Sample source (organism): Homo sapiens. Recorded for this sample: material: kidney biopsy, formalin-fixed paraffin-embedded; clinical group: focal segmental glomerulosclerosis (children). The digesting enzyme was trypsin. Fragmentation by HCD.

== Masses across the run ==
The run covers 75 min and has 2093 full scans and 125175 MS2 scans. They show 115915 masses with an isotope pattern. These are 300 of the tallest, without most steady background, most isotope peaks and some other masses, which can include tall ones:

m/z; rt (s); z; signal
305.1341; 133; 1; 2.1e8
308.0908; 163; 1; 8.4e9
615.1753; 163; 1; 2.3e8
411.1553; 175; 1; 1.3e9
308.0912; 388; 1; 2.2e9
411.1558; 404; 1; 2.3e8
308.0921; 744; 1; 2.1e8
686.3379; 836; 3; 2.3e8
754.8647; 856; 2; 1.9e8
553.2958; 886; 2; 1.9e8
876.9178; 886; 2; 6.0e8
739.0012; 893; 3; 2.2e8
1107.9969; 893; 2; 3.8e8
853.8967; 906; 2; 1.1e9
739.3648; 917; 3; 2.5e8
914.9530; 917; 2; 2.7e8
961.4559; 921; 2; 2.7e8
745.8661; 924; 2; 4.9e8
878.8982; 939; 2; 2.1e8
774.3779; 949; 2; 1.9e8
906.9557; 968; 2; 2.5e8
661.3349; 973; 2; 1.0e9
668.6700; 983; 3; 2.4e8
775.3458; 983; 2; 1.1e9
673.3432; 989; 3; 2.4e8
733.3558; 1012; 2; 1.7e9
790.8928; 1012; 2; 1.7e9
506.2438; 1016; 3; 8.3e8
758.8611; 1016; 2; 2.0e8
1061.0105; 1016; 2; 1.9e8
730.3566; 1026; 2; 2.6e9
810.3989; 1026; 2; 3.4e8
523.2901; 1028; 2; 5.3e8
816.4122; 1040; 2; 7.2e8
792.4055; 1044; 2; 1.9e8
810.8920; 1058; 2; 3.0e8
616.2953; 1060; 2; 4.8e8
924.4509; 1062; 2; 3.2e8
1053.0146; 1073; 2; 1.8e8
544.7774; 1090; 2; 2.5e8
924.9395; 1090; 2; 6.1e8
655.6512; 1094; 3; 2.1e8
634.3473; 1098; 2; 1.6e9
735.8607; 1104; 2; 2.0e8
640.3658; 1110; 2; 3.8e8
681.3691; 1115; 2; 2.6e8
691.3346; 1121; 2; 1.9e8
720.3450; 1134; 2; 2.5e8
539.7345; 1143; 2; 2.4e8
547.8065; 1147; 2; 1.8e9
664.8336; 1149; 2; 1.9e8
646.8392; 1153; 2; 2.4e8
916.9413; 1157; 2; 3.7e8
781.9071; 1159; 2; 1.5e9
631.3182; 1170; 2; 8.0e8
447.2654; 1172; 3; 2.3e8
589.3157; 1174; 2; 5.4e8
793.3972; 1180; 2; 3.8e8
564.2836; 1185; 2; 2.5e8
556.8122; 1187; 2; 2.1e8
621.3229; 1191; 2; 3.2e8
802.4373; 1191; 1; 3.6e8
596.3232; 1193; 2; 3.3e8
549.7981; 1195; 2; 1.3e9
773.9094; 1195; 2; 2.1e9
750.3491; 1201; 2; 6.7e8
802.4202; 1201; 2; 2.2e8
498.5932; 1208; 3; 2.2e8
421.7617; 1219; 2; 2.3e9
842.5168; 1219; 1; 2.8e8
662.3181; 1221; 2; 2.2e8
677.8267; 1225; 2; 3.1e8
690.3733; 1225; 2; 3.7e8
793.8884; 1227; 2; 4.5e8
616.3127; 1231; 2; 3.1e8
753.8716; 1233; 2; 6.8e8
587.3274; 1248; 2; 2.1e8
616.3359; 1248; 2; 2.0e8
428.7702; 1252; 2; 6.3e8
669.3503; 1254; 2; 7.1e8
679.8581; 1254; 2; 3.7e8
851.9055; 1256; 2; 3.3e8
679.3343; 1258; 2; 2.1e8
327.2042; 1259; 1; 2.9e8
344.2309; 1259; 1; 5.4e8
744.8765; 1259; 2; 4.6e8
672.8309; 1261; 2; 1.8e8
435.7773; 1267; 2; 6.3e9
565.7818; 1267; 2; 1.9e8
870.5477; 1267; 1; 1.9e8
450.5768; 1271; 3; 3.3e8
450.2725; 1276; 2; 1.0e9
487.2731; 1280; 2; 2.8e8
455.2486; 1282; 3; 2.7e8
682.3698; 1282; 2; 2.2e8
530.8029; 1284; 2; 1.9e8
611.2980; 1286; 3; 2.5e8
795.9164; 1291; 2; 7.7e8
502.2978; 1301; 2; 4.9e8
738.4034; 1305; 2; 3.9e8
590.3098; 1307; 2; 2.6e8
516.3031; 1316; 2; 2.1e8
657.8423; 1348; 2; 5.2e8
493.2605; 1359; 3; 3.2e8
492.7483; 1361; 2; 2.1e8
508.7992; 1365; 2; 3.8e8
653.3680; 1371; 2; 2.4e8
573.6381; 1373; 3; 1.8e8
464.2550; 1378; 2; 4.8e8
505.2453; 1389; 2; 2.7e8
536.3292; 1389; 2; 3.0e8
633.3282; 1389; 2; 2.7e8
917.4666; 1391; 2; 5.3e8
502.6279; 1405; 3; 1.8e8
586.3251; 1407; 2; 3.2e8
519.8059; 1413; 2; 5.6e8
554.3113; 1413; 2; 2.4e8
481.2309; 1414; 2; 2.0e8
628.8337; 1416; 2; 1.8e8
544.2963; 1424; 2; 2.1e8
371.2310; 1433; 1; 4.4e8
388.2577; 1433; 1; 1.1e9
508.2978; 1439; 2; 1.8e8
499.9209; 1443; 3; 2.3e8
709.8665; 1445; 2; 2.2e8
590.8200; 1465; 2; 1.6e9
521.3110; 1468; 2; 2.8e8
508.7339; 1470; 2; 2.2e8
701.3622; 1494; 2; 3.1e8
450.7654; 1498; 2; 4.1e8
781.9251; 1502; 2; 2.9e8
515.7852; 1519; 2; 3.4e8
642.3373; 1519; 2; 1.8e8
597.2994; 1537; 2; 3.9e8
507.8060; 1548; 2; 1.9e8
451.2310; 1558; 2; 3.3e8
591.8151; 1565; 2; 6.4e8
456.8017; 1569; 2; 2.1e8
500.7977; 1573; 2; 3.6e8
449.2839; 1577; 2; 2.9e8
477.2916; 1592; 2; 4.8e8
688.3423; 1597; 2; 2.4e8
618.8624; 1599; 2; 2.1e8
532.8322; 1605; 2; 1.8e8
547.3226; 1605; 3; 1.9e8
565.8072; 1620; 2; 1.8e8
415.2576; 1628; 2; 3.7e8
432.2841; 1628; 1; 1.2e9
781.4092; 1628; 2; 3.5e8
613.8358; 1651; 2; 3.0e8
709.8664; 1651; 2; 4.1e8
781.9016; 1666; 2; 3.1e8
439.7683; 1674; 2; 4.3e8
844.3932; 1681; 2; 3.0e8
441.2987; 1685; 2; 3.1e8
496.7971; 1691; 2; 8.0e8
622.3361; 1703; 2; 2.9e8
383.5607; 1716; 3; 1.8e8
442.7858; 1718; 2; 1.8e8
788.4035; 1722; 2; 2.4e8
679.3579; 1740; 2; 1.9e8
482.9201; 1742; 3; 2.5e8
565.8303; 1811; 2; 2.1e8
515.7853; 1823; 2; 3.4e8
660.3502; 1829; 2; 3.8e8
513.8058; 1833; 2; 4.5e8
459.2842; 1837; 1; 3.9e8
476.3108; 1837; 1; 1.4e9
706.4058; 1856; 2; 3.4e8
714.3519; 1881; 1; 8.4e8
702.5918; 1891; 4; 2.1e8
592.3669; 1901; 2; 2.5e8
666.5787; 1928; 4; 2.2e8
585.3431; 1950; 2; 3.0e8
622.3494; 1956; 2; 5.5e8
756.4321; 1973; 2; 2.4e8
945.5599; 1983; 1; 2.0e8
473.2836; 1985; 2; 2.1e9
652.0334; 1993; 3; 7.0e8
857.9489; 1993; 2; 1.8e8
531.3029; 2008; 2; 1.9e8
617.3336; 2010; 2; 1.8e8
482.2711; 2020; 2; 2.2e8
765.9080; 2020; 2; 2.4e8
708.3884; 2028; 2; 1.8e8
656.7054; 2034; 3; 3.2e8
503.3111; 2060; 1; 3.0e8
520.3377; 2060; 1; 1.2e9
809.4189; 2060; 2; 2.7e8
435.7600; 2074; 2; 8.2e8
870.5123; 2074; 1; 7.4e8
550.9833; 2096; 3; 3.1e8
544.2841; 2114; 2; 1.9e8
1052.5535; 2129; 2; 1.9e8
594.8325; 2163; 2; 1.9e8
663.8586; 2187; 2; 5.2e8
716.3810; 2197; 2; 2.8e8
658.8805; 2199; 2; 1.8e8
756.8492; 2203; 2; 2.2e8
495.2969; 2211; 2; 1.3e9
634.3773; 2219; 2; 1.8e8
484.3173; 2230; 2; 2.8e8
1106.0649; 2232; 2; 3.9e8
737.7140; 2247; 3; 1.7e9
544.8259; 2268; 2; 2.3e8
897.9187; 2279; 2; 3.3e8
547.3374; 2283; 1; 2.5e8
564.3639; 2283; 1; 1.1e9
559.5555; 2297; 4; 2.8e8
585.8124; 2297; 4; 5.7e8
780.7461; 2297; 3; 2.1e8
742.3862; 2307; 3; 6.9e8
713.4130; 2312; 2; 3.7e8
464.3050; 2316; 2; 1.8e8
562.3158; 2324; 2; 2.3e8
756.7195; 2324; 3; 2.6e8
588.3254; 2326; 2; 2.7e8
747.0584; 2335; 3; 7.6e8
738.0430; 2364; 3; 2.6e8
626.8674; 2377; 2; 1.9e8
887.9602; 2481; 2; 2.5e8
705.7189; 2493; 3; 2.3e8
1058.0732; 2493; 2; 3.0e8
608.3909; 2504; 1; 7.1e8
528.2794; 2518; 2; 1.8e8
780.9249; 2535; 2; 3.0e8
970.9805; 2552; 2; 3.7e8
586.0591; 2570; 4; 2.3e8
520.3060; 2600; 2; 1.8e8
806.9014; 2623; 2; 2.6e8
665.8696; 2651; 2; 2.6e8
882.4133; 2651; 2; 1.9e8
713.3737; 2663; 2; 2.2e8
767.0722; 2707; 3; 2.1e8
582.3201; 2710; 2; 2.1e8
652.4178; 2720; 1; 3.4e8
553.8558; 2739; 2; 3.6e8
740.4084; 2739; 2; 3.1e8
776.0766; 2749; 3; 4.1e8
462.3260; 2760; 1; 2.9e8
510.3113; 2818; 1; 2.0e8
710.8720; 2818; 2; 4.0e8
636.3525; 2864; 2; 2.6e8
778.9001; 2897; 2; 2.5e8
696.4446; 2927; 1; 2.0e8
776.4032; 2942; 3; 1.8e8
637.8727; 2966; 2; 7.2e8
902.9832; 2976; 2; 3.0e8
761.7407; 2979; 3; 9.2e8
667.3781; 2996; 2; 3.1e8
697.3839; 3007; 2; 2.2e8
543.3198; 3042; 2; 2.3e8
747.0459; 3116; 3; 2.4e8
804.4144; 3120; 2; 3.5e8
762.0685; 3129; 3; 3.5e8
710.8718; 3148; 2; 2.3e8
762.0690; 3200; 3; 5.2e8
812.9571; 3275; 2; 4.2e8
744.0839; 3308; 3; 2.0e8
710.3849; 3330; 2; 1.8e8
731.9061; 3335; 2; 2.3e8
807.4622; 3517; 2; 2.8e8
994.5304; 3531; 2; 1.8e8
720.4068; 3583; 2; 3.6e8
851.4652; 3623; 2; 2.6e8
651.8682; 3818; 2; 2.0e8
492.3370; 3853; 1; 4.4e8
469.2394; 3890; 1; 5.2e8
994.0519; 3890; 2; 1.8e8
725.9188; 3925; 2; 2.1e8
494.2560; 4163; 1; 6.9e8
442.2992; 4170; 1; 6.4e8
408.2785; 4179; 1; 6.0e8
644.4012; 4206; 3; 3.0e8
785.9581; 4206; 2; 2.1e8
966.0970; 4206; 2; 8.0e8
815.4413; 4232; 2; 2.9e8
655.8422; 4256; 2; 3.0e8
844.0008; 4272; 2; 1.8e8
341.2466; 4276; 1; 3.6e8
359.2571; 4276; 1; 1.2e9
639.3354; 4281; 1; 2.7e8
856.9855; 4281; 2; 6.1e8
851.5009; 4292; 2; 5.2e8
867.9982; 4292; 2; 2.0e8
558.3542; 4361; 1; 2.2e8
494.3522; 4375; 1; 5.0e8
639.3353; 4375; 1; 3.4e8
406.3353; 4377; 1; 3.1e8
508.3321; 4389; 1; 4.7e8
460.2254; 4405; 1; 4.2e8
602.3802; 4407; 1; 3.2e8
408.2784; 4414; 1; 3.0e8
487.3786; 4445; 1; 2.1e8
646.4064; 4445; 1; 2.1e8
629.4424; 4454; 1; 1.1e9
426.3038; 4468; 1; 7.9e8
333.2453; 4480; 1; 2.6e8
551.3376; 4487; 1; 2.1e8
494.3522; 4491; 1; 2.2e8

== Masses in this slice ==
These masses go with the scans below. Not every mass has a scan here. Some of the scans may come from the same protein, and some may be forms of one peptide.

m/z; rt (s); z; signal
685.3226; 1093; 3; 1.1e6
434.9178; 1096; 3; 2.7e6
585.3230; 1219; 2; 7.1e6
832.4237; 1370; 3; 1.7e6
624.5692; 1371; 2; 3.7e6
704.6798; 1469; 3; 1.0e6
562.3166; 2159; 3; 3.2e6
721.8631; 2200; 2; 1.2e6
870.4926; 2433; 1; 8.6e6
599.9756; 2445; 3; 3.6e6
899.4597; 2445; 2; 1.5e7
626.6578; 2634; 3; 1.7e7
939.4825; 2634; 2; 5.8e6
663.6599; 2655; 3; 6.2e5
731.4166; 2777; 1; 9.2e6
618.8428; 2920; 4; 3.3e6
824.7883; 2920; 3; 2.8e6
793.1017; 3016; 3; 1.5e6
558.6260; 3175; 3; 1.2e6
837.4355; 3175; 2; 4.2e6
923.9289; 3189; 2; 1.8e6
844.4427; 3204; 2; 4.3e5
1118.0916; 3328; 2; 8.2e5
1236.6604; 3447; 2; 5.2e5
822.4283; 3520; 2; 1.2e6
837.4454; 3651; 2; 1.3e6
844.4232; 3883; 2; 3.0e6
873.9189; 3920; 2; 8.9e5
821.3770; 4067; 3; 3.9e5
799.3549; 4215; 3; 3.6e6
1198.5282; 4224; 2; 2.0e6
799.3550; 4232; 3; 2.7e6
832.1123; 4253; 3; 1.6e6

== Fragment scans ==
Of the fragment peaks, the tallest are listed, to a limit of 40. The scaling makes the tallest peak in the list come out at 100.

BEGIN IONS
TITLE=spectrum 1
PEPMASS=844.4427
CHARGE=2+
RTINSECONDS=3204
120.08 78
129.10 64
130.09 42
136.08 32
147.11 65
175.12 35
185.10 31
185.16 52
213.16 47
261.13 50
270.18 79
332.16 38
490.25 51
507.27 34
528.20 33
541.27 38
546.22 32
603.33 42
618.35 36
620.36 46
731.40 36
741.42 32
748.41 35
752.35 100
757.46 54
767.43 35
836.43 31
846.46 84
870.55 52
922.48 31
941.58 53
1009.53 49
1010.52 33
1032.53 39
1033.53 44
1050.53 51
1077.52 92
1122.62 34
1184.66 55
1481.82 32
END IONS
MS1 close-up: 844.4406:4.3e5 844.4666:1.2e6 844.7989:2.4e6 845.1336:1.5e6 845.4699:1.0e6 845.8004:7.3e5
Fragment ions: 136.08 is imm(Y), 261.13 is b2, 332.16 is b3, 618.35 is y5, 846.46 is y7, 1009.53 is y8, 1122.62 is y9
Proposed sequence: M[+15.9949]LAAYLYEVSQLK[+28.0313]D
Match confidence: 0.35
Also possible: other, probability 0.65
Protein: Cytosolic non-specific dipeptidase (CNDP2, Q96KP4), if the peptide is right

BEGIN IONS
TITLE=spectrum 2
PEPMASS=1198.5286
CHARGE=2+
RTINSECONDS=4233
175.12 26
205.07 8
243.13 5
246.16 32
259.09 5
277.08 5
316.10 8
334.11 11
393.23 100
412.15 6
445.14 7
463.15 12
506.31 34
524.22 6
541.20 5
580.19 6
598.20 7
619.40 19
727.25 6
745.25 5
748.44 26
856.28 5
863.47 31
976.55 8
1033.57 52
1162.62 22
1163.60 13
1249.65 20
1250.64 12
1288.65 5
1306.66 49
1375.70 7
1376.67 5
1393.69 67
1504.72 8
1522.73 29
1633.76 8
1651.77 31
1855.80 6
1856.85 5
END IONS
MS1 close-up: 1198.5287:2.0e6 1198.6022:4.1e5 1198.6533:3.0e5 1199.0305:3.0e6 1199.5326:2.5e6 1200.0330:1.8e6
Fragment ions: 175.12 is y1, 205.07 is int. GM[+15.9949], 243.13 is int. LE, 246.16 is y2, 277.08 is int. M[+15.9949]E, 316.10 is int. EGM[+15.9949]-H2O, 334.11 is int. EGM[+15.9949], 393.23 is y3, 412.15 is b3, 463.15 is int. EGM[+15.9949]E, 506.31 is y4, 541.20 is b4, 619.40 is y5, 727.25 is b6-H2O, 745.25 is b6, 748.44 is y6, 856.28 is b7-H2O, 863.47 is y7, 976.55 is y8, 1033.57 is y9, 1162.62 is y10, 1249.65 is y11, 1288.65 is y12-H2O, 1306.66 is y12, 1375.70 is y13-H2O, 1376.67 is y13-NH3, 1393.69 is y13, 1504.72 is y14-H2O, 1522.73 is y14, 1633.76 is y15-H2O, 1651.77 is y15, 1855.80 is y17
Proposed sequence: FC[+47.9847]LEGM[+15.9949]EESGSEGLDELIFAR
Match confidence: 0.85
Also possible: other, probability 0.15
Protein: Cytosolic non-specific dipeptidase (CNDP2, Q96KP4)

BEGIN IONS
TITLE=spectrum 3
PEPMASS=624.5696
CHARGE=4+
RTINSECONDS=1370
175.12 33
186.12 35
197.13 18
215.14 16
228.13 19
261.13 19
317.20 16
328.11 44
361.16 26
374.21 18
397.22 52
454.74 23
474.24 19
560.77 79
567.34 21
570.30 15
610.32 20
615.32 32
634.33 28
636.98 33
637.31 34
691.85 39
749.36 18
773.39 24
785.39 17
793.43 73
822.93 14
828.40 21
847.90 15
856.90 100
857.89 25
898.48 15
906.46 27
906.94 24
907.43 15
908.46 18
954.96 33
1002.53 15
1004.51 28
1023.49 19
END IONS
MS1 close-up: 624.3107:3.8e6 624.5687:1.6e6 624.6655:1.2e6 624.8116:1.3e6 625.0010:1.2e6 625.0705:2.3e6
Fragment ions: 175.12 is y1, 186.12 is a2, 361.16 is b3, 374.21 is int. M[+15.9949]LL, 474.24 is b4, 570.30 is y9++, 634.33 is y11++, 636.98 is y18+++, 691.85 is y12++, 749.36 is y13++, 828.40 is y15++, 847.90 is y16-H2O++, 856.90 is y16++, 898.48 is y7-NH3, 954.96 is y18++, 1002.53 is y8
Proposed sequence: NVM[+15.9949]LLPVGSADDGAHSQNEK[+14.0157]LNR
Match confidence: 0.65
Also possible: NVM[+15.9949]LLPVGSADDGAHSQNE[+14.0157]KLNR, probability 0.25; other, probability 0.10
Protein: Cytosolic non-specific dipeptidase (CNDP2, Q96KP4)

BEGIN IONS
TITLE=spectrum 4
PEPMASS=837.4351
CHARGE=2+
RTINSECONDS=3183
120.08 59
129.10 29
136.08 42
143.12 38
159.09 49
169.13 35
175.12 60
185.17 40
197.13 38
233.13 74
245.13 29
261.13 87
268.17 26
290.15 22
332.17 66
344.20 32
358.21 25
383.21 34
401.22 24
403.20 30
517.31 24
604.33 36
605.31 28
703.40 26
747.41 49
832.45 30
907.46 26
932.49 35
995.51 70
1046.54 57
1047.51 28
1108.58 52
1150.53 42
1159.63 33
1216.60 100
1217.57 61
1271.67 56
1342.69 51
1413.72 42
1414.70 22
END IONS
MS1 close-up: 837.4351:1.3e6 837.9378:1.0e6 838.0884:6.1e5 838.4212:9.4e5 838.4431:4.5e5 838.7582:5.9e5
Fragment ions: 136.08 is imm(Y), 197.13 is b2-CH4SO, 233.13 is a2, 261.13 is b2, 268.17 is b3-CH4SO, 332.17 is b3, 403.20 is b4, 604.33 is y5, 703.40 is y6, 832.45 is y7, 907.46 is b8-CH4SO, 995.51 is y8, 1108.58 is y9, 1271.67 is y10, 1342.69 is y11, 1413.72 is y12
Proposed sequence: M[+15.9949]LAAYLYEVSQLK[+14.0157]D
Match confidence: 0.65
Also possible: M[+15.9949]LAAYLYEVSQLKD[+14.0157], probability 0.20; other, probability 0.15
Protein: Cytosolic non-specific dipeptidase (CNDP2, Q96KP4)

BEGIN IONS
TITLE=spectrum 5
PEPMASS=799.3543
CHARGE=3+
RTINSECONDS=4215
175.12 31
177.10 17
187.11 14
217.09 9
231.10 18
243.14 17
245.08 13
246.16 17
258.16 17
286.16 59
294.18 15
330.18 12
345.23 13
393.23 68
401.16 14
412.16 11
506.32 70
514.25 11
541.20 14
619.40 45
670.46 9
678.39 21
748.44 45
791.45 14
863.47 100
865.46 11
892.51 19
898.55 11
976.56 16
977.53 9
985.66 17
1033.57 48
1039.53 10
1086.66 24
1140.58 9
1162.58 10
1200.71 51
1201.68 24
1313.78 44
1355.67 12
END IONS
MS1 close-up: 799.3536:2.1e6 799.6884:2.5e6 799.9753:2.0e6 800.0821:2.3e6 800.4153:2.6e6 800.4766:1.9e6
Same neutral mass as scan 2, at another charge and at about the same time. Shared peaks include scan 2's y1, y3, y4, y5, y6, y7, y8 and y9.
Fragment ions: 175.12 is y1, 217.09 is int. ES, 243.14 is int. LE, 245.08 is int. DE, 393.23 is y3, 412.16 is b3, 506.32 is y4, 541.20 is b4, 619.40 is y5, 748.44 is y6, 863.47 is y7, 976.56 is y8, 1033.57 is y9
Proposed sequence: FC[+47.9847]LEGM[+15.9949]EESGSEGLDELIFAR
Match confidence: 0.85
Also possible: other, probability 0.15
Protein: Cytosolic non-specific dipeptidase (CNDP2, Q96KP4)

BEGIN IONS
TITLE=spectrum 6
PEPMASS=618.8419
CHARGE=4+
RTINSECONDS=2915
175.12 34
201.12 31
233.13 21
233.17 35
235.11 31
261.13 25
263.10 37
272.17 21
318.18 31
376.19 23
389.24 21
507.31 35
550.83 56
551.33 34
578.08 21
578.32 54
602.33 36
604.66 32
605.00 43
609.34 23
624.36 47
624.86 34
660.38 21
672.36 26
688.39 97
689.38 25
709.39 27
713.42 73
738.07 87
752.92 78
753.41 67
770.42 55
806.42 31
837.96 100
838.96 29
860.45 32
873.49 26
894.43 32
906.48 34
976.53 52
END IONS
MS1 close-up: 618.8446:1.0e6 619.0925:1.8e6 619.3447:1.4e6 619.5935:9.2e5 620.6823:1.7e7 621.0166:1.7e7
Fragment ions: 175.12 is y1, 201.12 is int. SL, 233.13 is a2, 235.11 is int. FS, 261.13 is b2, 272.17 is y2, 507.31 is y10++, 550.83 is y11++, 578.08 is y23++++, 604.66 is y18+++, 605.00 is y18+++ iso1, 624.36 is y12++, 688.39 is y14++, 738.07 is y22+++, 752.92 is y15++, 770.42 is y23+++, 837.96 is y17++, 906.48 is y18++
Proposed sequence: YPSLSLHGIEGAFSGSGAK[+28.0313]TVIPR
Match confidence: 0.35
Also possible: other, probability 0.65
Protein: Cytosolic non-specific dipeptidase (CNDP2, Q96KP4), if the peptide is right

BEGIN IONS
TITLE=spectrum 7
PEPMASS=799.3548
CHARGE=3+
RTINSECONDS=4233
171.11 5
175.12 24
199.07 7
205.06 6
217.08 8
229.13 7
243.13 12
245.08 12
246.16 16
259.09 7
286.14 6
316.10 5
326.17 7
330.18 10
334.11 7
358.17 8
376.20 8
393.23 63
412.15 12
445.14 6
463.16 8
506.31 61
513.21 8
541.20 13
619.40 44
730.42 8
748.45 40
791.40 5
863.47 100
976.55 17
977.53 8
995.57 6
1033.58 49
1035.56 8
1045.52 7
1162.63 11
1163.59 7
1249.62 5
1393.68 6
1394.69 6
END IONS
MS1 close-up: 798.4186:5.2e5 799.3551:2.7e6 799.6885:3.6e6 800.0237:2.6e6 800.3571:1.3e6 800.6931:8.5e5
Same neutral mass as scan 2, in a different charge state and at about the same time. Recurring here: that scan's y4, y5, y6, y7, y8, y9, y10 and y13.
Fragment ions: 171.11 is int. GL, 175.12 is y1, 199.07 is int. ES-H2O, 205.06 is int. GM[+15.9949], 217.08 is int. ES, 229.13 is y2-NH3, 243.13 is int. LE, 245.08 is int. DE, 246.16 is y2, 259.09 is int. EE, 286.14 is int. GLD, 316.10 is int. EGM[+15.9949]-H2O, 334.11 is int. EGM[+15.9949], 358.17 is int. LDE, 376.20 is y3-NH3, 393.23 is y3, 412.15 is b3, 506.31 is y4, 541.20 is b4, 619.40 is y5, 730.42 is y6-H2O, 748.45 is y6, 863.47 is y7, 976.55 is y8, 1033.58 is y9, 1162.63 is y10, 1249.62 is y11, 1393.68 is y13, 1394.69 is y13 iso1
Proposed sequence: FC[+47.9847]LEGM[+15.9949]EESGSEGLDELIFAR
Match confidence: 0.85
Also possible: other, probability 0.15
Protein: Cytosolic non-specific dipeptidase (CNDP2, Q96KP4)

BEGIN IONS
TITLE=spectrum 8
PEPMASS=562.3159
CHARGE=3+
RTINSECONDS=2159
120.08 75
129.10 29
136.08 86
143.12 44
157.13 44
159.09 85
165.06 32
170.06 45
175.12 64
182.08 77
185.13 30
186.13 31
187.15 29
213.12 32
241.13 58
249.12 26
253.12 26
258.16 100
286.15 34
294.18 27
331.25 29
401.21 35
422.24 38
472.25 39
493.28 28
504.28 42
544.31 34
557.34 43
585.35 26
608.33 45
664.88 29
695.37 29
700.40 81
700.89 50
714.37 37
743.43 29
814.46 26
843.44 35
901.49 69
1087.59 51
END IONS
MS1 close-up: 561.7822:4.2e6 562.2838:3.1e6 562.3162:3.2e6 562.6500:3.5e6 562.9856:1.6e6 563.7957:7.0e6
Fragment ions: 157.13 is int. AI-CO, 159.09 is imm(W), 175.12 is y1, 185.13 is int. AI, 258.16 is a2, 286.15 is b2, 331.25 is y2, 544.31 is y9++, 557.34 is y4, 608.33 is y10++, 664.88 is y11++, 700.40 is y12++, 743.43 is y5, 814.46 is y6, 901.49 is y7, 1087.59 is y9
Proposed sequence: WVAIQSVSAWPEK[+28.0313]R
Match confidence: 0.90
Protein: Cytosolic non-specific dipeptidase (CNDP2, Q96KP4)

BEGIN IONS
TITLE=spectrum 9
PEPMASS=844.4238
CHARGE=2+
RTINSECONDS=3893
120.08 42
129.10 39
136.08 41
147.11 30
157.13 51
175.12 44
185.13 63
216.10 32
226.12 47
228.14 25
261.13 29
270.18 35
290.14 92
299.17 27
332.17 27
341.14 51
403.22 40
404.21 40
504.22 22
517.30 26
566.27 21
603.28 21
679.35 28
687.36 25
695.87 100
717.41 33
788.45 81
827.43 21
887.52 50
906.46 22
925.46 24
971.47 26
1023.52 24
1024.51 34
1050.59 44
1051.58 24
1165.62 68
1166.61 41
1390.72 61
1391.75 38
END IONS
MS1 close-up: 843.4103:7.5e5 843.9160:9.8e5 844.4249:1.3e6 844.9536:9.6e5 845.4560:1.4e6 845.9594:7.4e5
Fragment ions: 136.08 is imm(Y), 261.13 is b2, 290.14 is y2, 332.17 is b3, 403.22 is y3, 566.27 is b5, 679.35 is b6, 971.47 is b8
Proposed sequence: M[+15.9949]LAAYLYEVSQLK[+27.9949]D
Match confidence: 0.90
Protein: Cytosolic non-specific dipeptidase (CNDP2, Q96KP4)

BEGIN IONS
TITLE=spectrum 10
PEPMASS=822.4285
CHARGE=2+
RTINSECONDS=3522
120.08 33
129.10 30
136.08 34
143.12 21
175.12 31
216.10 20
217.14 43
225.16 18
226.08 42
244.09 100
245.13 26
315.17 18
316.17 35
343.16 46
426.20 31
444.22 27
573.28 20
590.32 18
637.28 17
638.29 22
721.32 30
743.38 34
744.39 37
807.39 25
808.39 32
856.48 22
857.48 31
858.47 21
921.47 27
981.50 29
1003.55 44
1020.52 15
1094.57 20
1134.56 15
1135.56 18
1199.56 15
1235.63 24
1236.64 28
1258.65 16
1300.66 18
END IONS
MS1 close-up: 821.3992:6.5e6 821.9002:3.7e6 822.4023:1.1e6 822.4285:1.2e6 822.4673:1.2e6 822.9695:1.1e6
Fragment ions: 136.08 is imm(Y), 217.14 is a2, 245.13 is b2, 316.17 is b3, 573.28 is y5-NH3, 590.32 is y5, 981.50 is y8, 1094.57 is y9
Proposed sequence: MLAAYLYEVSQLKD
Match confidence: 0.90
Protein: Cytosolic non-specific dipeptidase (CNDP2, Q96KP4)

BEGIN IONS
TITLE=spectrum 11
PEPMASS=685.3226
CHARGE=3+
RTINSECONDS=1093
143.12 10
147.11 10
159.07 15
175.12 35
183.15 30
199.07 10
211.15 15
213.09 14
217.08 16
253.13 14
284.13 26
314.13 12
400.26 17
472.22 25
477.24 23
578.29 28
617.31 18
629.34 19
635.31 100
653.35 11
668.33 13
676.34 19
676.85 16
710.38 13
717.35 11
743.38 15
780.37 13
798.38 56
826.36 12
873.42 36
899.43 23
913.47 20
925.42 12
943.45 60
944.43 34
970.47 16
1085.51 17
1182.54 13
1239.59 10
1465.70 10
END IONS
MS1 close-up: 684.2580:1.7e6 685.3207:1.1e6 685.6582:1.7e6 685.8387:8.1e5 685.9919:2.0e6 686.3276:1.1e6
Fragment ions: 253.13 is y2, 472.22 is b9++, 780.37 is b14-H2O++, 826.36 is y7, 925.42 is y8, 943.45 is b9
Proposed sequence: VYM[+15.9949]GHGGKPWVSDFSHPH
Match confidence: 0.35
Also possible: VYMGHGGKP[+15.9949]WVSDFSHPH, probability 0.05; other, probability 0.60
Protein: Cytosolic non-specific dipeptidase (CNDP2, Q96KP4), if the peptide is right

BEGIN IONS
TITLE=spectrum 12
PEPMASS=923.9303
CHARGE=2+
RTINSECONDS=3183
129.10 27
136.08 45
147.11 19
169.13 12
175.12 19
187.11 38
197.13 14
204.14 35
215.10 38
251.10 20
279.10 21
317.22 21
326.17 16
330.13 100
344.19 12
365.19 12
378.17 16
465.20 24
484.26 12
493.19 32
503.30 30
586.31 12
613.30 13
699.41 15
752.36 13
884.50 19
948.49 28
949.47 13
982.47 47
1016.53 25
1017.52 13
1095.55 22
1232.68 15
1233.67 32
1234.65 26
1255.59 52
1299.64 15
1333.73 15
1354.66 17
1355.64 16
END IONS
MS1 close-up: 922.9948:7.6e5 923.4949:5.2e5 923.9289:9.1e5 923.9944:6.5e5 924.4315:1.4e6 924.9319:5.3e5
Fragment ions: 129.10 is y1-H2O, 136.08 is imm(Y), 147.11 is y1, 187.11 is a2, 204.14 is y2, 215.10 is b2, 251.10 is int. DY-CO, 279.10 is int. DY, 317.22 is y3, 330.13 is b3, 378.17 is int. VDY, 465.20 is a4, 493.19 is b4, 503.30 is y4, 982.47 is y8, 1095.55 is y9, 1255.59 is y10, 1354.66 is y11
Proposed sequence: DVDYVC[+57.0215]ISDNYWLGK
Match confidence: 0.99
Protein: Cytosolic non-specific dipeptidase (CNDP2, Q96KP4)

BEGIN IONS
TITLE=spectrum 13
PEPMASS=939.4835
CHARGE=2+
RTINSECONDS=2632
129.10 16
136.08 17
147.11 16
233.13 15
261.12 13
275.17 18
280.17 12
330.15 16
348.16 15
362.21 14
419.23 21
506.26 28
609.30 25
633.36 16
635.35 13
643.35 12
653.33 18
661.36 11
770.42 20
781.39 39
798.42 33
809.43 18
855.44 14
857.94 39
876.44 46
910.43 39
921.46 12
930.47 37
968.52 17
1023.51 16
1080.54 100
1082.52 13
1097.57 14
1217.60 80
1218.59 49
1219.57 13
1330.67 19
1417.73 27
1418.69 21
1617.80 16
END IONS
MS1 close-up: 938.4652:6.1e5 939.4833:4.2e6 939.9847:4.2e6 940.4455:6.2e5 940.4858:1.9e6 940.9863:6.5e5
Fragment ions: 129.10 is y1-H2O, 136.08 is imm(Y), 147.11 is y1, 233.13 is a2, 261.12 is b2, 275.17 is y3, 330.15 is b3-H2O, 348.16 is b3, 362.21 is y4, 419.23 is y5, 506.26 is y6, 609.30 is y13++, 633.36 is a6, 635.35 is int. PSLSLH, 643.35 is b6-H2O, 653.33 is y7, 661.36 is b6, 770.42 is a7, 781.39 is y9, 798.42 is b7, 809.43 is y17++, 855.44 is b8, 857.94 is y18++, 910.43 is y10, 930.47 is p-H2O++, 968.52 is b9, 1023.51 is y11, 1080.54 is y12, 1097.57 is b10, 1217.60 is y13, 1330.67 is y14, 1417.73 is y15
Proposed sequence: YPSLSLHGIEGAFSGSGAK
Match confidence: 0.99
Protein: Cytosolic non-specific dipeptidase (CNDP2, Q96KP4)

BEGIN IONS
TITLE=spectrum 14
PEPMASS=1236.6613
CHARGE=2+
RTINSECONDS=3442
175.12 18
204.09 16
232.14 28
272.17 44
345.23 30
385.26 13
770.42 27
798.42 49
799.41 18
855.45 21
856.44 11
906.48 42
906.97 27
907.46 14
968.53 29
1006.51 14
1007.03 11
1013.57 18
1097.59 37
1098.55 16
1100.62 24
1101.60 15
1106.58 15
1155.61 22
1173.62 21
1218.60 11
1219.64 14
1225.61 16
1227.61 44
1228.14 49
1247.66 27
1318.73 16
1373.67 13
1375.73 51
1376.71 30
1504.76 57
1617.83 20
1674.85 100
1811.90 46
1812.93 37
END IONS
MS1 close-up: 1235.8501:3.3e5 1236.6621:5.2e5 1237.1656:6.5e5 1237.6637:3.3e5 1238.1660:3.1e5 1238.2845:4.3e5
Against scan 13, the neutral mass is about 594.36 Da heavier. The peaks in common include scan 13's b7, b8 and b9. Shifted by that mass: scan 13's y5 to 1013.57 (y10 here), y6 to 1100.62 (y11 here), y7 to 1247.66 (y12 here), y9 to 1375.73 (y14 here), y10 to 1504.76 (y15 here).
Fragment ions: 175.12 is y1, 272.17 is y2, 385.26 is y3, 770.42 is a7, 798.42 is b7, 855.45 is b8, 906.48 is y18++, 968.53 is b9, 1006.51 is y20++, 1013.57 is y10, 1097.59 is y22-H2O++, 1100.62 is y11, 1106.58 is y22++, 1225.61 is b12, 1228.14 is p-NH3++, 1247.66 is y12, 1318.73 is y13, 1375.73 is y14, 1504.76 is y15, 1617.83 is y16, 1674.85 is y17
Proposed sequence: YPSLSLHGIEGAFSGSGAK[+27.9949]TVIPR
Match confidence: 0.80
Also possible: other, probability 0.20
Protein: Cytosolic non-specific dipeptidase (CNDP2, Q96KP4), if the peptide is right

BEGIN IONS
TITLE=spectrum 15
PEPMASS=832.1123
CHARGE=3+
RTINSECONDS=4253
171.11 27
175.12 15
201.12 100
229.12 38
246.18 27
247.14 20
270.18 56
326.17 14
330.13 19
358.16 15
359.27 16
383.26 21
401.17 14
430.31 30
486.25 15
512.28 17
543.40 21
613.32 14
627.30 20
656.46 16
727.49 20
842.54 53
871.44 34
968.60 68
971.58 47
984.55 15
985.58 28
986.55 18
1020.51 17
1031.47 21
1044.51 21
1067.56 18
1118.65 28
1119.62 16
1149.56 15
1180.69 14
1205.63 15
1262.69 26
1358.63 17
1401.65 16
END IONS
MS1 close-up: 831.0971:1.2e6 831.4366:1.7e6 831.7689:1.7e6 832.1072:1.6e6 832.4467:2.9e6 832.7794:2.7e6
Fragment ions: 201.12 is a2, 229.12 is b2, 246.18 is y2, 358.16 is b3, 359.27 is y3, 430.31 is y4, 543.40 is y5, 656.46 is y6, 842.54 is y8, 971.58 is y9, 1044.51 is b9, 1118.65 is y10, 1262.69 is y12, 1358.63 is b13-H2O
Proposed sequence: DIEQSIK[+14.0157]SETSGSFEDALLAIVK
Match confidence: 0.65
Also possible: DIEQSIKSE[+14.0157]TSGSFEDALLAIVK, probability 0.20; other, probability 0.15
Protein: Annexin A4 (ANXA4, P09525)

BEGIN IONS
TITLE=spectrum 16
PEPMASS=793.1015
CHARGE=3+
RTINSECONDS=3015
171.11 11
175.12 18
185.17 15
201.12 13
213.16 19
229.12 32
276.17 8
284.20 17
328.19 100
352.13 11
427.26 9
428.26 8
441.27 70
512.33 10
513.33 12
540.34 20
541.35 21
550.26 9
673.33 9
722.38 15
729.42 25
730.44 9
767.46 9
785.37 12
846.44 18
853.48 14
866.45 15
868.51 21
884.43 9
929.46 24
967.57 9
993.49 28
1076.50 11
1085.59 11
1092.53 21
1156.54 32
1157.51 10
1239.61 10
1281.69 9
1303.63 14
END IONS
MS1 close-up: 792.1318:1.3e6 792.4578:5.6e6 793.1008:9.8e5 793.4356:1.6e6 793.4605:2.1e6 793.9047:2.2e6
Fragment ions: 185.17 is a2, 213.16 is b2, 767.46 is y6, 853.48 is y15++, 868.51 is y7, 967.57 is y8, 1281.69 is y11
Proposed sequence: LVPNM[+15.9949]TPEVVGEQVTSYLTK[+28.0313]K
Match confidence: 0.30
Also possible: LVP[+15.9949]NMTPEVVGEQVTSYLTK[+28.0313]K, probability 0.05; other, probability 0.65
Protein: Cytosolic non-specific dipeptidase (CNDP2, Q96KP4), if the peptide is right

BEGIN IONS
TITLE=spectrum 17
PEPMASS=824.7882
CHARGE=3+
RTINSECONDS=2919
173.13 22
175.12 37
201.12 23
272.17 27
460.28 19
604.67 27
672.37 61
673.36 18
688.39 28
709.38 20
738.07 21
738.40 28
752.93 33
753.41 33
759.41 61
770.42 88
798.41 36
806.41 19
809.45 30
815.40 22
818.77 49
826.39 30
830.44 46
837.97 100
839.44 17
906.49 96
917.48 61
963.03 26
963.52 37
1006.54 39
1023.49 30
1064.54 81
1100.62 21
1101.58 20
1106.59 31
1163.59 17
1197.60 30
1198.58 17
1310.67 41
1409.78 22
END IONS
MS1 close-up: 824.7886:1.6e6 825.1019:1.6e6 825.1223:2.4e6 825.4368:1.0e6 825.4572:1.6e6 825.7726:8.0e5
Fragment ions: 175.12 is y1, 272.17 is y2, 688.39 is y14++, 738.07 is y22+++, 770.42 is a7, 798.41 is b7, 809.45 is y16++, 818.77 is p-H2O+++, 837.97 is y17++, 906.49 is y18++, 963.03 is y19++, 963.52 is y19++ iso1, 1006.54 is y20++, 1106.59 is y22++
Proposed sequence: YPSLSLHGIEGAFSGSGAK[+28.0313]TVIPR
Match confidence: 0.30
Also possible: other, probability 0.70
Protein: Cytosolic non-specific dipeptidase (CNDP2, Q96KP4), if the peptide is right

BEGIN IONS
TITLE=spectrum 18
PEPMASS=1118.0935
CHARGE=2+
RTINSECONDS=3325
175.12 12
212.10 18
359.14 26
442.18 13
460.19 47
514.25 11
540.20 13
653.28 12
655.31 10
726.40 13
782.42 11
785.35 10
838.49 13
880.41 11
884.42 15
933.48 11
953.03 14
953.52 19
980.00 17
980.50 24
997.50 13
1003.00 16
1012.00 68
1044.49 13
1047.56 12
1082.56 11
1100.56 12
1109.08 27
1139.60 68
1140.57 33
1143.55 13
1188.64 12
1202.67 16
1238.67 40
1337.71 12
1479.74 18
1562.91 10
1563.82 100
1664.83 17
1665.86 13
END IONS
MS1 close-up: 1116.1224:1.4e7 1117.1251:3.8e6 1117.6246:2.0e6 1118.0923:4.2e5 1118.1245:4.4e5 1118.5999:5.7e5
Fragment ions: nothing assigned
Proposed sequence: unassigned

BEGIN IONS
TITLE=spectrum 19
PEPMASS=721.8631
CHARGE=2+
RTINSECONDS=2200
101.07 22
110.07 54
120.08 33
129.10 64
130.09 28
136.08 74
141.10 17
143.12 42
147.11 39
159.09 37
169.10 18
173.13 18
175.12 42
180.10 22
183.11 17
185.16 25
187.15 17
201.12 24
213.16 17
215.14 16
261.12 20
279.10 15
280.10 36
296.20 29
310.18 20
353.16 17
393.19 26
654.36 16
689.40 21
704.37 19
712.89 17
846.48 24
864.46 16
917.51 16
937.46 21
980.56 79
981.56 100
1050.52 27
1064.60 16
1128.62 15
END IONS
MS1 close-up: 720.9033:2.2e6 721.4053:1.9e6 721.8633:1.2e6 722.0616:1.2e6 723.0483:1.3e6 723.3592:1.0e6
Fragment ions: 110.07 is imm(H), 120.08 is imm(F), 129.10 is y1-H2O, 130.09 is y1-NH3, 136.08 is imm(Y), 147.11 is y1, 280.10 is b2, 310.18 is y2, 393.19 is b3
Proposed sequence: [+27.9949]-NHLLHVFDEYK
Match confidence: 0.25
Also possible: other, probability 0.75
Protein: Annexin A4 (ANXA4, P09525), if the peptide is right

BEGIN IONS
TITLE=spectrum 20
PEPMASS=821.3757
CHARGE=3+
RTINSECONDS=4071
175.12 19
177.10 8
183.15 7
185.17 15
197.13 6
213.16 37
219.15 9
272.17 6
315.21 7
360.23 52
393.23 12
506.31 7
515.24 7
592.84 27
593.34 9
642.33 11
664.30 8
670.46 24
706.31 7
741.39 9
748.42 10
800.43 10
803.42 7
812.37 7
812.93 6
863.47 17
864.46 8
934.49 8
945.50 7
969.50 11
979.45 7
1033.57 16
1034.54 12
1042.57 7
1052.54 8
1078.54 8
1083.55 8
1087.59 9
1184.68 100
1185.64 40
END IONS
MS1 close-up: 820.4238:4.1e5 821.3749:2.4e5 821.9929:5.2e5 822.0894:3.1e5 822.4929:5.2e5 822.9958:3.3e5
Fragment ions: nothing assigned
Proposed sequence: none found

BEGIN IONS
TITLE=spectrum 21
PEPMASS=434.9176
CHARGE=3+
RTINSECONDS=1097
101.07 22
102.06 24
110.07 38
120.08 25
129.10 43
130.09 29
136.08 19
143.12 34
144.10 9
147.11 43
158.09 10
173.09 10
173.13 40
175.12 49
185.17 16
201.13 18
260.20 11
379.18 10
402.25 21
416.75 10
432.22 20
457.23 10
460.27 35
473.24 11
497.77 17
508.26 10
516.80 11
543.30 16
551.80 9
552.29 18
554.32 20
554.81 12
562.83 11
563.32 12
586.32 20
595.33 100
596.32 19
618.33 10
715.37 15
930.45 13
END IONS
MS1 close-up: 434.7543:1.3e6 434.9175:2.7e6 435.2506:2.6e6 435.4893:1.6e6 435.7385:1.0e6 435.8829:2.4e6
Fragment ions: 101.07 is imm(Q), 102.06 is imm(E), 129.10 is y1-H2O, 130.09 is y1-NH3, 147.11 is y1, 173.13 is a2, 201.13 is b2, 260.20 is y2, 473.24 is int. SQK[+14.0157]D, 543.30 is y9-NH3++, 551.80 is y9++, 586.32 is b5, 595.33 is y10++
Proposed sequence: ISQK[+14.0157]DIEQSIK
Match confidence: 0.65
Also possible: ISQKD[+14.0157]IEQSIK, probability 0.20; other, probability 0.15
Protein: Annexin A4 (ANXA4, P09525)

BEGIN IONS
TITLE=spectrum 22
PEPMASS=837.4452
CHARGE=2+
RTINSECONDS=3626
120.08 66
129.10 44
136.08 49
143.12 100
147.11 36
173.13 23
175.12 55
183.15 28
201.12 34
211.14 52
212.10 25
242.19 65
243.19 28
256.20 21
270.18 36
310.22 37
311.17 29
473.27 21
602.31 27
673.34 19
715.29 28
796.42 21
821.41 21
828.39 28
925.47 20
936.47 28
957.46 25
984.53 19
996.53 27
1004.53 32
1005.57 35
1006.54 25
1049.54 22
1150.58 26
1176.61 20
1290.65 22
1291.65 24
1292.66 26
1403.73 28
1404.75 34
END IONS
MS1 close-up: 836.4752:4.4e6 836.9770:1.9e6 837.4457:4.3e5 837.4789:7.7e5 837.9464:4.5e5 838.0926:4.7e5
Fragment ions: 129.10 is y1-H2O, 136.08 is imm(Y), 147.11 is y1, 212.10 is b2, 311.17 is b3, 673.34 is y12-H2O++, 936.47 is y8, 1049.54 is y9, 1292.66 is y11
Proposed sequence: [+57.0215]-GPVAGWINALEAYQK
Match confidence: 0.35
Also possible: other, probability 0.65
Protein: Cytosolic non-specific dipeptidase (CNDP2, Q96KP4), if the peptide is right

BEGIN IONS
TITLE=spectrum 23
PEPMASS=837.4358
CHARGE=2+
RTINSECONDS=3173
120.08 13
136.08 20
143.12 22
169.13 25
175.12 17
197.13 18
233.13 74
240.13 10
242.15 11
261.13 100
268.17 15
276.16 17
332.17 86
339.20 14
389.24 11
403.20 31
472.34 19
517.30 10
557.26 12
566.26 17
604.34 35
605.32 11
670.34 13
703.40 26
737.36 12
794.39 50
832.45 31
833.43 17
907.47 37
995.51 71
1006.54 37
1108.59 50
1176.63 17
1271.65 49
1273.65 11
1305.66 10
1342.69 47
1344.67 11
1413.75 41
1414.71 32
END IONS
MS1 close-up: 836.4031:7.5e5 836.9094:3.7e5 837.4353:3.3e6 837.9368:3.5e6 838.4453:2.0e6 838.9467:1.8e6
Compared with scan 9, the neutral mass is about 13.98 Da lighter. The peaks in common include scan 9's b2, b3 and b5. Shifted by that mass: that scan's y2 to 276.16, y3 to 389.24.
Fragment ions: 136.08 is imm(Y), 197.13 is b2-CH4SO, 233.13 is a2, 242.15 is int. QL, 261.13 is b2, 276.16 is y2, 332.17 is b3, 339.20 is b4-CH4SO, 389.24 is y3, 403.20 is b4, 517.30 is y4, 566.26 is b5, 604.34 is y5, 703.40 is y6, 832.45 is y7, 907.47 is b8-CH4SO, 995.51 is y8, 1006.54 is b9-CH4SO, 1108.59 is y9, 1271.65 is y10, 1342.69 is y11, 1413.75 is y12
Proposed sequence: M[+15.9949]LAAYLYEVSQLK[+14.0157]D
Match confidence: 0.70
Also possible: M[+15.9949]LAAYLYEVSQLKD[+14.0157], probability 0.20
Protein: Cytosolic non-specific dipeptidase (CNDP2, Q96KP4)

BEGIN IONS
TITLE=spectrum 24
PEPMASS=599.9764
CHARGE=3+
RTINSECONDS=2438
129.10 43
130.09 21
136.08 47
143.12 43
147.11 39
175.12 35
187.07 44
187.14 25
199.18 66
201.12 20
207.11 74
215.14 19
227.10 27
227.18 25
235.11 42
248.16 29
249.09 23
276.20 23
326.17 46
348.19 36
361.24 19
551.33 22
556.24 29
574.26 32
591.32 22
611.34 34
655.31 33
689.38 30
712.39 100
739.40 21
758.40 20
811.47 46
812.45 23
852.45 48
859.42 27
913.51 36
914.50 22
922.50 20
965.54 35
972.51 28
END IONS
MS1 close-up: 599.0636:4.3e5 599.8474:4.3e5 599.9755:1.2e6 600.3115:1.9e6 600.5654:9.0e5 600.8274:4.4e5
Fragment ions: 129.10 is y1-H2O, 130.09 is y1-NH3, 136.08 is imm(Y), 147.11 is y1, 248.16 is y2, 249.09 is b2, 326.17 is int. PEV, 348.19 is y6-NH3++, 361.24 is y3, 556.24 is b5-H2O, 574.26 is b5, 611.34 is y5, 655.31 is b6-H2O, 712.39 is y6, 811.47 is y7, 922.50 is y8-NH3
Proposed sequence: M[+15.9949]TPEVVGEQVTSYLTK
Match confidence: 0.95
Protein: Cytosolic non-specific dipeptidase (CNDP2, Q96KP4)

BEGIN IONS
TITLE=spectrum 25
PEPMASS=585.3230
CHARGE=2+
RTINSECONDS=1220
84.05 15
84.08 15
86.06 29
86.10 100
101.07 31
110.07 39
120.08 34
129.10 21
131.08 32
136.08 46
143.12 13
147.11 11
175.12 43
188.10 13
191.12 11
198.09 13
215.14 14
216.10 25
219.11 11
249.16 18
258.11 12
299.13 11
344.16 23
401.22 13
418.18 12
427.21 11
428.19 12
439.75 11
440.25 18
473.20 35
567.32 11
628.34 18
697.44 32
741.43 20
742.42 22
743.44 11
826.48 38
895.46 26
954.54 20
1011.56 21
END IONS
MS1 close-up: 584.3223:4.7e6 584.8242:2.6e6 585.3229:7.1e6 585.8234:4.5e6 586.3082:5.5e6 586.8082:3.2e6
Fragment ions: 84.05 is imm(E-H2O), 86.10 is imm(L/I), 101.07 is imm(Q), 131.08 is a1, 175.12 is y1, 188.10 is a2, 198.09 is b2-H2O, 216.10 is b2, 344.16 is b3, 473.20 is b4, 567.32 is y5-NH3, 697.44 is y6, 826.48 is y7, 954.54 is y8, 1011.56 is y9
Proposed sequence: [+57.0215]-TGQEIPVNVR
Match confidence: 0.90
Protein: Cytosolic non-specific dipeptidase (CNDP2, Q96KP4)

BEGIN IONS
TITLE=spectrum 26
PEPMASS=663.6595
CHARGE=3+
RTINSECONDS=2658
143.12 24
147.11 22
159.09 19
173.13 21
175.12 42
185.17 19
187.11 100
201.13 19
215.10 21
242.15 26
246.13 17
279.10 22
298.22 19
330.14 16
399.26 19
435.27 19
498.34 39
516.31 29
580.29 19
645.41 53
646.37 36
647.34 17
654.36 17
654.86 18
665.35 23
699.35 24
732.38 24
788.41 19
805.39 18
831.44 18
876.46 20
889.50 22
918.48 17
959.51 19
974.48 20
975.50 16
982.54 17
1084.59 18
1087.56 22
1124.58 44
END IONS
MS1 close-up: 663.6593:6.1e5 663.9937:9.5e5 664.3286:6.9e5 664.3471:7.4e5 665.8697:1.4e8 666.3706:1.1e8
Fragment ions: 147.11 is y1, 159.09 is imm(W), 187.11 is a2, 215.10 is b2, 645.41 is y5, 699.35 is y11++, 1124.58 is y9
Proposed sequence: DVDYVC[+57.0215]ISDNYWLGK[+14.0157]K
Match confidence: 0.35
Also possible: other, probability 0.65
Protein: Cytosolic non-specific dipeptidase (CNDP2, Q96KP4), if the peptide is right

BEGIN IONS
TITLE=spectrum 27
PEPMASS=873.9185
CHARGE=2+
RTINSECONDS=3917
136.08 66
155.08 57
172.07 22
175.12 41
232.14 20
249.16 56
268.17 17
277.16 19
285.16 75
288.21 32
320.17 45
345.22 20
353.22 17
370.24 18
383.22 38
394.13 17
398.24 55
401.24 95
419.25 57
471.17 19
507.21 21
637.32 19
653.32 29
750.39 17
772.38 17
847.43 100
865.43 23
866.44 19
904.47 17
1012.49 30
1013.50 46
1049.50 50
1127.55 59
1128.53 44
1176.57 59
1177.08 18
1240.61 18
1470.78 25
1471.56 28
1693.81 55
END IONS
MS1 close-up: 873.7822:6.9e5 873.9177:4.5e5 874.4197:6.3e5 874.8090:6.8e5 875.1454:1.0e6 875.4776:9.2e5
Fragment ions: 136.08 is imm(Y), 249.16 is a2, 277.16 is b2, 507.21 is b4, 637.32 is y5, 750.39 is y6, 847.43 is y7-H2O, 865.43 is y7, 1012.49 is y8, 1240.61 is y10
Proposed sequence: LYDDIDFDIEE[+14.0157]FAK
Match confidence: 0.15
Also possible: LYDDIDFDIE[+14.0157]EFAK, probability 0.15; other, probability 0.70
Protein: Cytosolic non-specific dipeptidase (CNDP2, Q96KP4), if the peptide is right

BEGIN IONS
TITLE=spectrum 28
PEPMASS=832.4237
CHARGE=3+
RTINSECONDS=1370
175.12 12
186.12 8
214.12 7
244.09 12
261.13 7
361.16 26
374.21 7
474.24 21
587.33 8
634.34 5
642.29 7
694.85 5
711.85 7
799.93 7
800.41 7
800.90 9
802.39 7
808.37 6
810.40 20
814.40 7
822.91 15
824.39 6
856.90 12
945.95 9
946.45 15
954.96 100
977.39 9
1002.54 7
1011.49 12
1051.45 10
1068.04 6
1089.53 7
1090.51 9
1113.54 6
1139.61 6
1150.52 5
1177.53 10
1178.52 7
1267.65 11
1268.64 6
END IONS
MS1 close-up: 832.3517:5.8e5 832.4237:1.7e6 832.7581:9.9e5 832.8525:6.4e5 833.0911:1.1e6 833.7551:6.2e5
Fragment ions: 175.12 is y1, 186.12 is a2, 214.12 is b2, 244.09 is int. NE, 261.13 is int. M[+15.9949]L, 361.16 is b3, 374.21 is int. M[+15.9949]LL, 474.24 is b4, 587.33 is b5, 634.34 is y11++, 856.90 is y16++, 945.95 is y18-H2O++, 946.45 is y18-NH3++, 954.96 is y18++, 1002.54 is y8, 1011.49 is y19++, 1068.04 is y20++, 1139.61 is y9, 1267.65 is y11
Proposed sequence: NVM[+15.9949]LLPVGSADDGAHSQNEK[+14.0157]LNR
Match confidence: 0.25
Also possible: NVM[+15.9949]LLPVGSADDGAHSQNE[+14.0157]KLNR, probability 0.10; other, probability 0.65
Protein: Cytosolic non-specific dipeptidase (CNDP2, Q96KP4), if the peptide is right

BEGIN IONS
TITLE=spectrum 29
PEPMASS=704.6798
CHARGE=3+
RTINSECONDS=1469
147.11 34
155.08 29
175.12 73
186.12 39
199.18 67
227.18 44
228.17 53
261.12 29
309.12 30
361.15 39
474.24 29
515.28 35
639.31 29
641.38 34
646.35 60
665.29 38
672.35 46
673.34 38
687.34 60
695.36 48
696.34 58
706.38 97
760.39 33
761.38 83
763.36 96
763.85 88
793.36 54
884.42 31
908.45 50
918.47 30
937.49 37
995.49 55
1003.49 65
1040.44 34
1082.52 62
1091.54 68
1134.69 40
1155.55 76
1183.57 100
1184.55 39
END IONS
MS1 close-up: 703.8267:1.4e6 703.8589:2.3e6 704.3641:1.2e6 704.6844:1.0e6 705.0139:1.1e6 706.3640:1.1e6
Fragment ions: 147.11 is y1, 186.12 is a2, 361.15 is b3, 474.24 is b4, 665.29 is y13++, 763.36 is y15++, 884.42 is y8
Proposed sequence: NVM[+15.9949]LLPVGSADDGAHSQNE[+14.0157]K
Match confidence: 0.30
Also possible: other, probability 0.70
Protein: Cytosolic non-specific dipeptidase (CNDP2, Q96KP4), if the peptide is right

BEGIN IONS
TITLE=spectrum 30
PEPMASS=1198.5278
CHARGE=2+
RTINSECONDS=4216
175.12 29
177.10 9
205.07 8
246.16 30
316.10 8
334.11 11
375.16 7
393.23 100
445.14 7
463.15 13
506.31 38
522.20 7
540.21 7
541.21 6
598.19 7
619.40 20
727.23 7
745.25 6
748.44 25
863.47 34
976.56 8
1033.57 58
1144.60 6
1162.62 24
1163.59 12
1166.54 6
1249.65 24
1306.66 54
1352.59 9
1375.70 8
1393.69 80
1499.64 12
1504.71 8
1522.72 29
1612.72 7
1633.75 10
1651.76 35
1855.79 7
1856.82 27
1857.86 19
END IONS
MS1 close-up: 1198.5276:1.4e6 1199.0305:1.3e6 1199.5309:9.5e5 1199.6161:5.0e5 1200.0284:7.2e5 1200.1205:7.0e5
The same neutral mass as scan 5, at another charge and at about the same time. Recurring here: scan 5's y1, y3, y4, y5, y6, y7, y8 and y9.
Fragment ions: 175.12 is y1, 205.07 is int. GM[+15.9949], 246.16 is y2, 316.10 is int. EGM[+15.9949]-H2O, 334.11 is int. EGM[+15.9949], 393.23 is y3, 463.15 is int. EGM[+15.9949]E, 506.31 is y4, 541.21 is b4, 619.40 is y5, 727.23 is b6-H2O, 745.25 is b6, 748.44 is y6, 863.47 is y7, 976.56 is y8, 1033.57 is y9, 1144.60 is y10-H2O, 1162.62 is y10, 1249.65 is y11, 1306.66 is y12, 1375.70 is y13-H2O, 1393.69 is y13, 1504.71 is y14-H2O, 1522.72 is y14, 1633.75 is y15-H2O, 1651.76 is y15
Proposed sequence: FC[+47.9847]LEGM[+15.9949]EESGSEGLDELIFAR
Match confidence: 0.85
Also possible: other, probability 0.15
Protein: Cytosolic non-specific dipeptidase (CNDP2, Q96KP4)

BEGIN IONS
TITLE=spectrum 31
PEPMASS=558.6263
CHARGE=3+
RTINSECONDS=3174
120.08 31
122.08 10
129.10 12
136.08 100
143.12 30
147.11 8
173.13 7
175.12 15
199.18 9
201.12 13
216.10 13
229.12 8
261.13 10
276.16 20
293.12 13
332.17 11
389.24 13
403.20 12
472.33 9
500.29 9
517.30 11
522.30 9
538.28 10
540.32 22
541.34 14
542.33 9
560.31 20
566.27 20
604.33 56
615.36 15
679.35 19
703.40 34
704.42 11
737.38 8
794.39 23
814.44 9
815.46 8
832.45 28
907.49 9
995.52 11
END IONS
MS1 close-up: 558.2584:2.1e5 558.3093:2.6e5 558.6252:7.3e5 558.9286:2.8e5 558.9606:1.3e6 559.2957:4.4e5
Against scan 9, this peptide measures about 13.98 Da lighter. Recurring here: that scan's b2, b3, b5 and b6. Shifted by that mass: scan 9's y2 to 276.16, y3 to 389.24.
Fragment ions: 136.08 is imm(Y), 216.10 is int. SQ, 261.13 is b2, 276.16 is y2, 293.12 is int. YE, 332.17 is b3, 389.24 is y3, 403.20 is b4, 517.30 is y4, 566.27 is b5, 604.33 is y5, 615.36 is b6-CH4SO, 679.35 is b6, 703.40 is y6, 814.44 is y7-H2O, 832.45 is y7, 995.52 is y8
Proposed sequence: M[+15.9949]LAAYLYEVSQLK[+14.0157]D
Match confidence: 0.70
Also possible: M[+15.9949]LAAYLYEVSQLKD[+14.0157], probability 0.20
Protein: Cytosolic non-specific dipeptidase (CNDP2, Q96KP4)

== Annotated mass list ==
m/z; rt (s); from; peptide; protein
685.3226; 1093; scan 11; VYM[+15.9949]GHGGKPWVSDFSHPH (only a guess); CNDP2, if the peptide is right
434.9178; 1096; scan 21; ISQK[+14.0157]DIEQSIK (site uncertain); ANXA4
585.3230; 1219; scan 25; [+57.0215]-TGQEIPVNVR; CNDP2
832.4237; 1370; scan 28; NVM[+15.9949]LLPVGSADDGAHSQNEK[+14.0157]LNR (only a guess); CNDP2, if the peptide is right
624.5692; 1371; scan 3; NVM[+15.9949]LLPVGSADDGAHSQNEK[+14.0157]LNR (site uncertain); CNDP2
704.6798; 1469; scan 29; NVM[+15.9949]LLPVGSADDGAHSQNE[+14.0157]K (only a guess); CNDP2, if the peptide is right
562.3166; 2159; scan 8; WVAIQSVSAWPEK[+28.0313]R; CNDP2
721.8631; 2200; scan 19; [+27.9949]-NHLLHVFDEYK (only a guess); ANXA4, if the peptide is right
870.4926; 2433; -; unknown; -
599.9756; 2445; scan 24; M[+15.9949]TPEVVGEQVTSYLTK; CNDP2
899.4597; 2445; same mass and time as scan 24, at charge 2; M[+15.9949]TPEVVGEQVTSYLTK; CNDP2
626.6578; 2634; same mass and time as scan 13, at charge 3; YPSLSLHGIEGAFSGSGAK; CNDP2
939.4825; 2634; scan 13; YPSLSLHGIEGAFSGSGAK; CNDP2
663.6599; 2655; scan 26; DVDYVC[+57.0215]ISDNYWLGK[+14.0157]K (only a guess); CNDP2, if the peptide is right
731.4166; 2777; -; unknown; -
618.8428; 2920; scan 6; YPSLSLHGIEGAFSGSGAK[+28.0313]TVIPR (only a guess); CNDP2, if the peptide is right
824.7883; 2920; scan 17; YPSLSLHGIEGAFSGSGAK[+28.0313]TVIPR (only a guess); CNDP2, if the peptide is right
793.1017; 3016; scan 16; LVPNM[+15.9949]TPEVVGEQVTSYLTK[+28.0313]K (only a guess); CNDP2, if the peptide is right
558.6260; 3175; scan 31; M[+15.9949]LAAYLYEVSQLK[+14.0157]D (site uncertain); CNDP2
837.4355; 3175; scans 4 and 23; M[+15.9949]LAAYLYEVSQLK[+14.0157]D (site uncertain); CNDP2
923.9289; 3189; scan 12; DVDYVC[+57.0215]ISDNYWLGK; CNDP2
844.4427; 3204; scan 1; M[+15.9949]LAAYLYEVSQLK[+28.0313]D (only a guess); CNDP2, if the peptide is right
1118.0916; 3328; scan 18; unknown; -
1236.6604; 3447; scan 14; YPSLSLHGIEGAFSGSGAK[+27.9949]TVIPR (uncertain); CNDP2, if the peptide is right
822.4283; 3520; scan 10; MLAAYLYEVSQLKD; CNDP2
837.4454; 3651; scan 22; [+57.0215]-GPVAGWINALEAYQK (only a guess); CNDP2, if the peptide is right
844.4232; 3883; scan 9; M[+15.9949]LAAYLYEVSQLK[+27.9949]D; CNDP2
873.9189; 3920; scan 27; LYDDIDFDIEE[+14.0157]FAK (only a guess); CNDP2, if the peptide is right
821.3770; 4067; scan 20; unknown; -
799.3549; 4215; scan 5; FC[+47.9847]LEGM[+15.9949]EESGSEGLDELIFAR; CNDP2
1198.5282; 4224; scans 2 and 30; FC[+47.9847]LEGM[+15.9949]EESGSEGLDELIFAR; CNDP2
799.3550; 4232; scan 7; FC[+47.9847]LEGM[+15.9949]EESGSEGLDELIFAR; CNDP2
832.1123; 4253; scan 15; DIEQSIK[+14.0157]SETSGSFEDALLAIVK (site uncertain); ANXA4

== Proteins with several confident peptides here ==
- Scans 2, 3, 4, 5, 7, 8, 9, 10, 12, 13, 23, 24, 25, 30 and 31: 8 peptides of Cytosolic non-specific dipeptidase (CNDP2, Q96KP4). These scans cover residues 25-38, 150-180, 187-201, 311-329, 348-363, 431-453 and 462-475 of its 475 residues. Scans 1, 6, 11, 14, 16, 17, 22, 26, 27, 28 and 29 may belong here too.
- Scans 15 and 21: 2 peptides of Annexin A4 (ANXA4, P09525). These scans cover residues 215-241 of its 319 residues. Scan 19 may belong here too.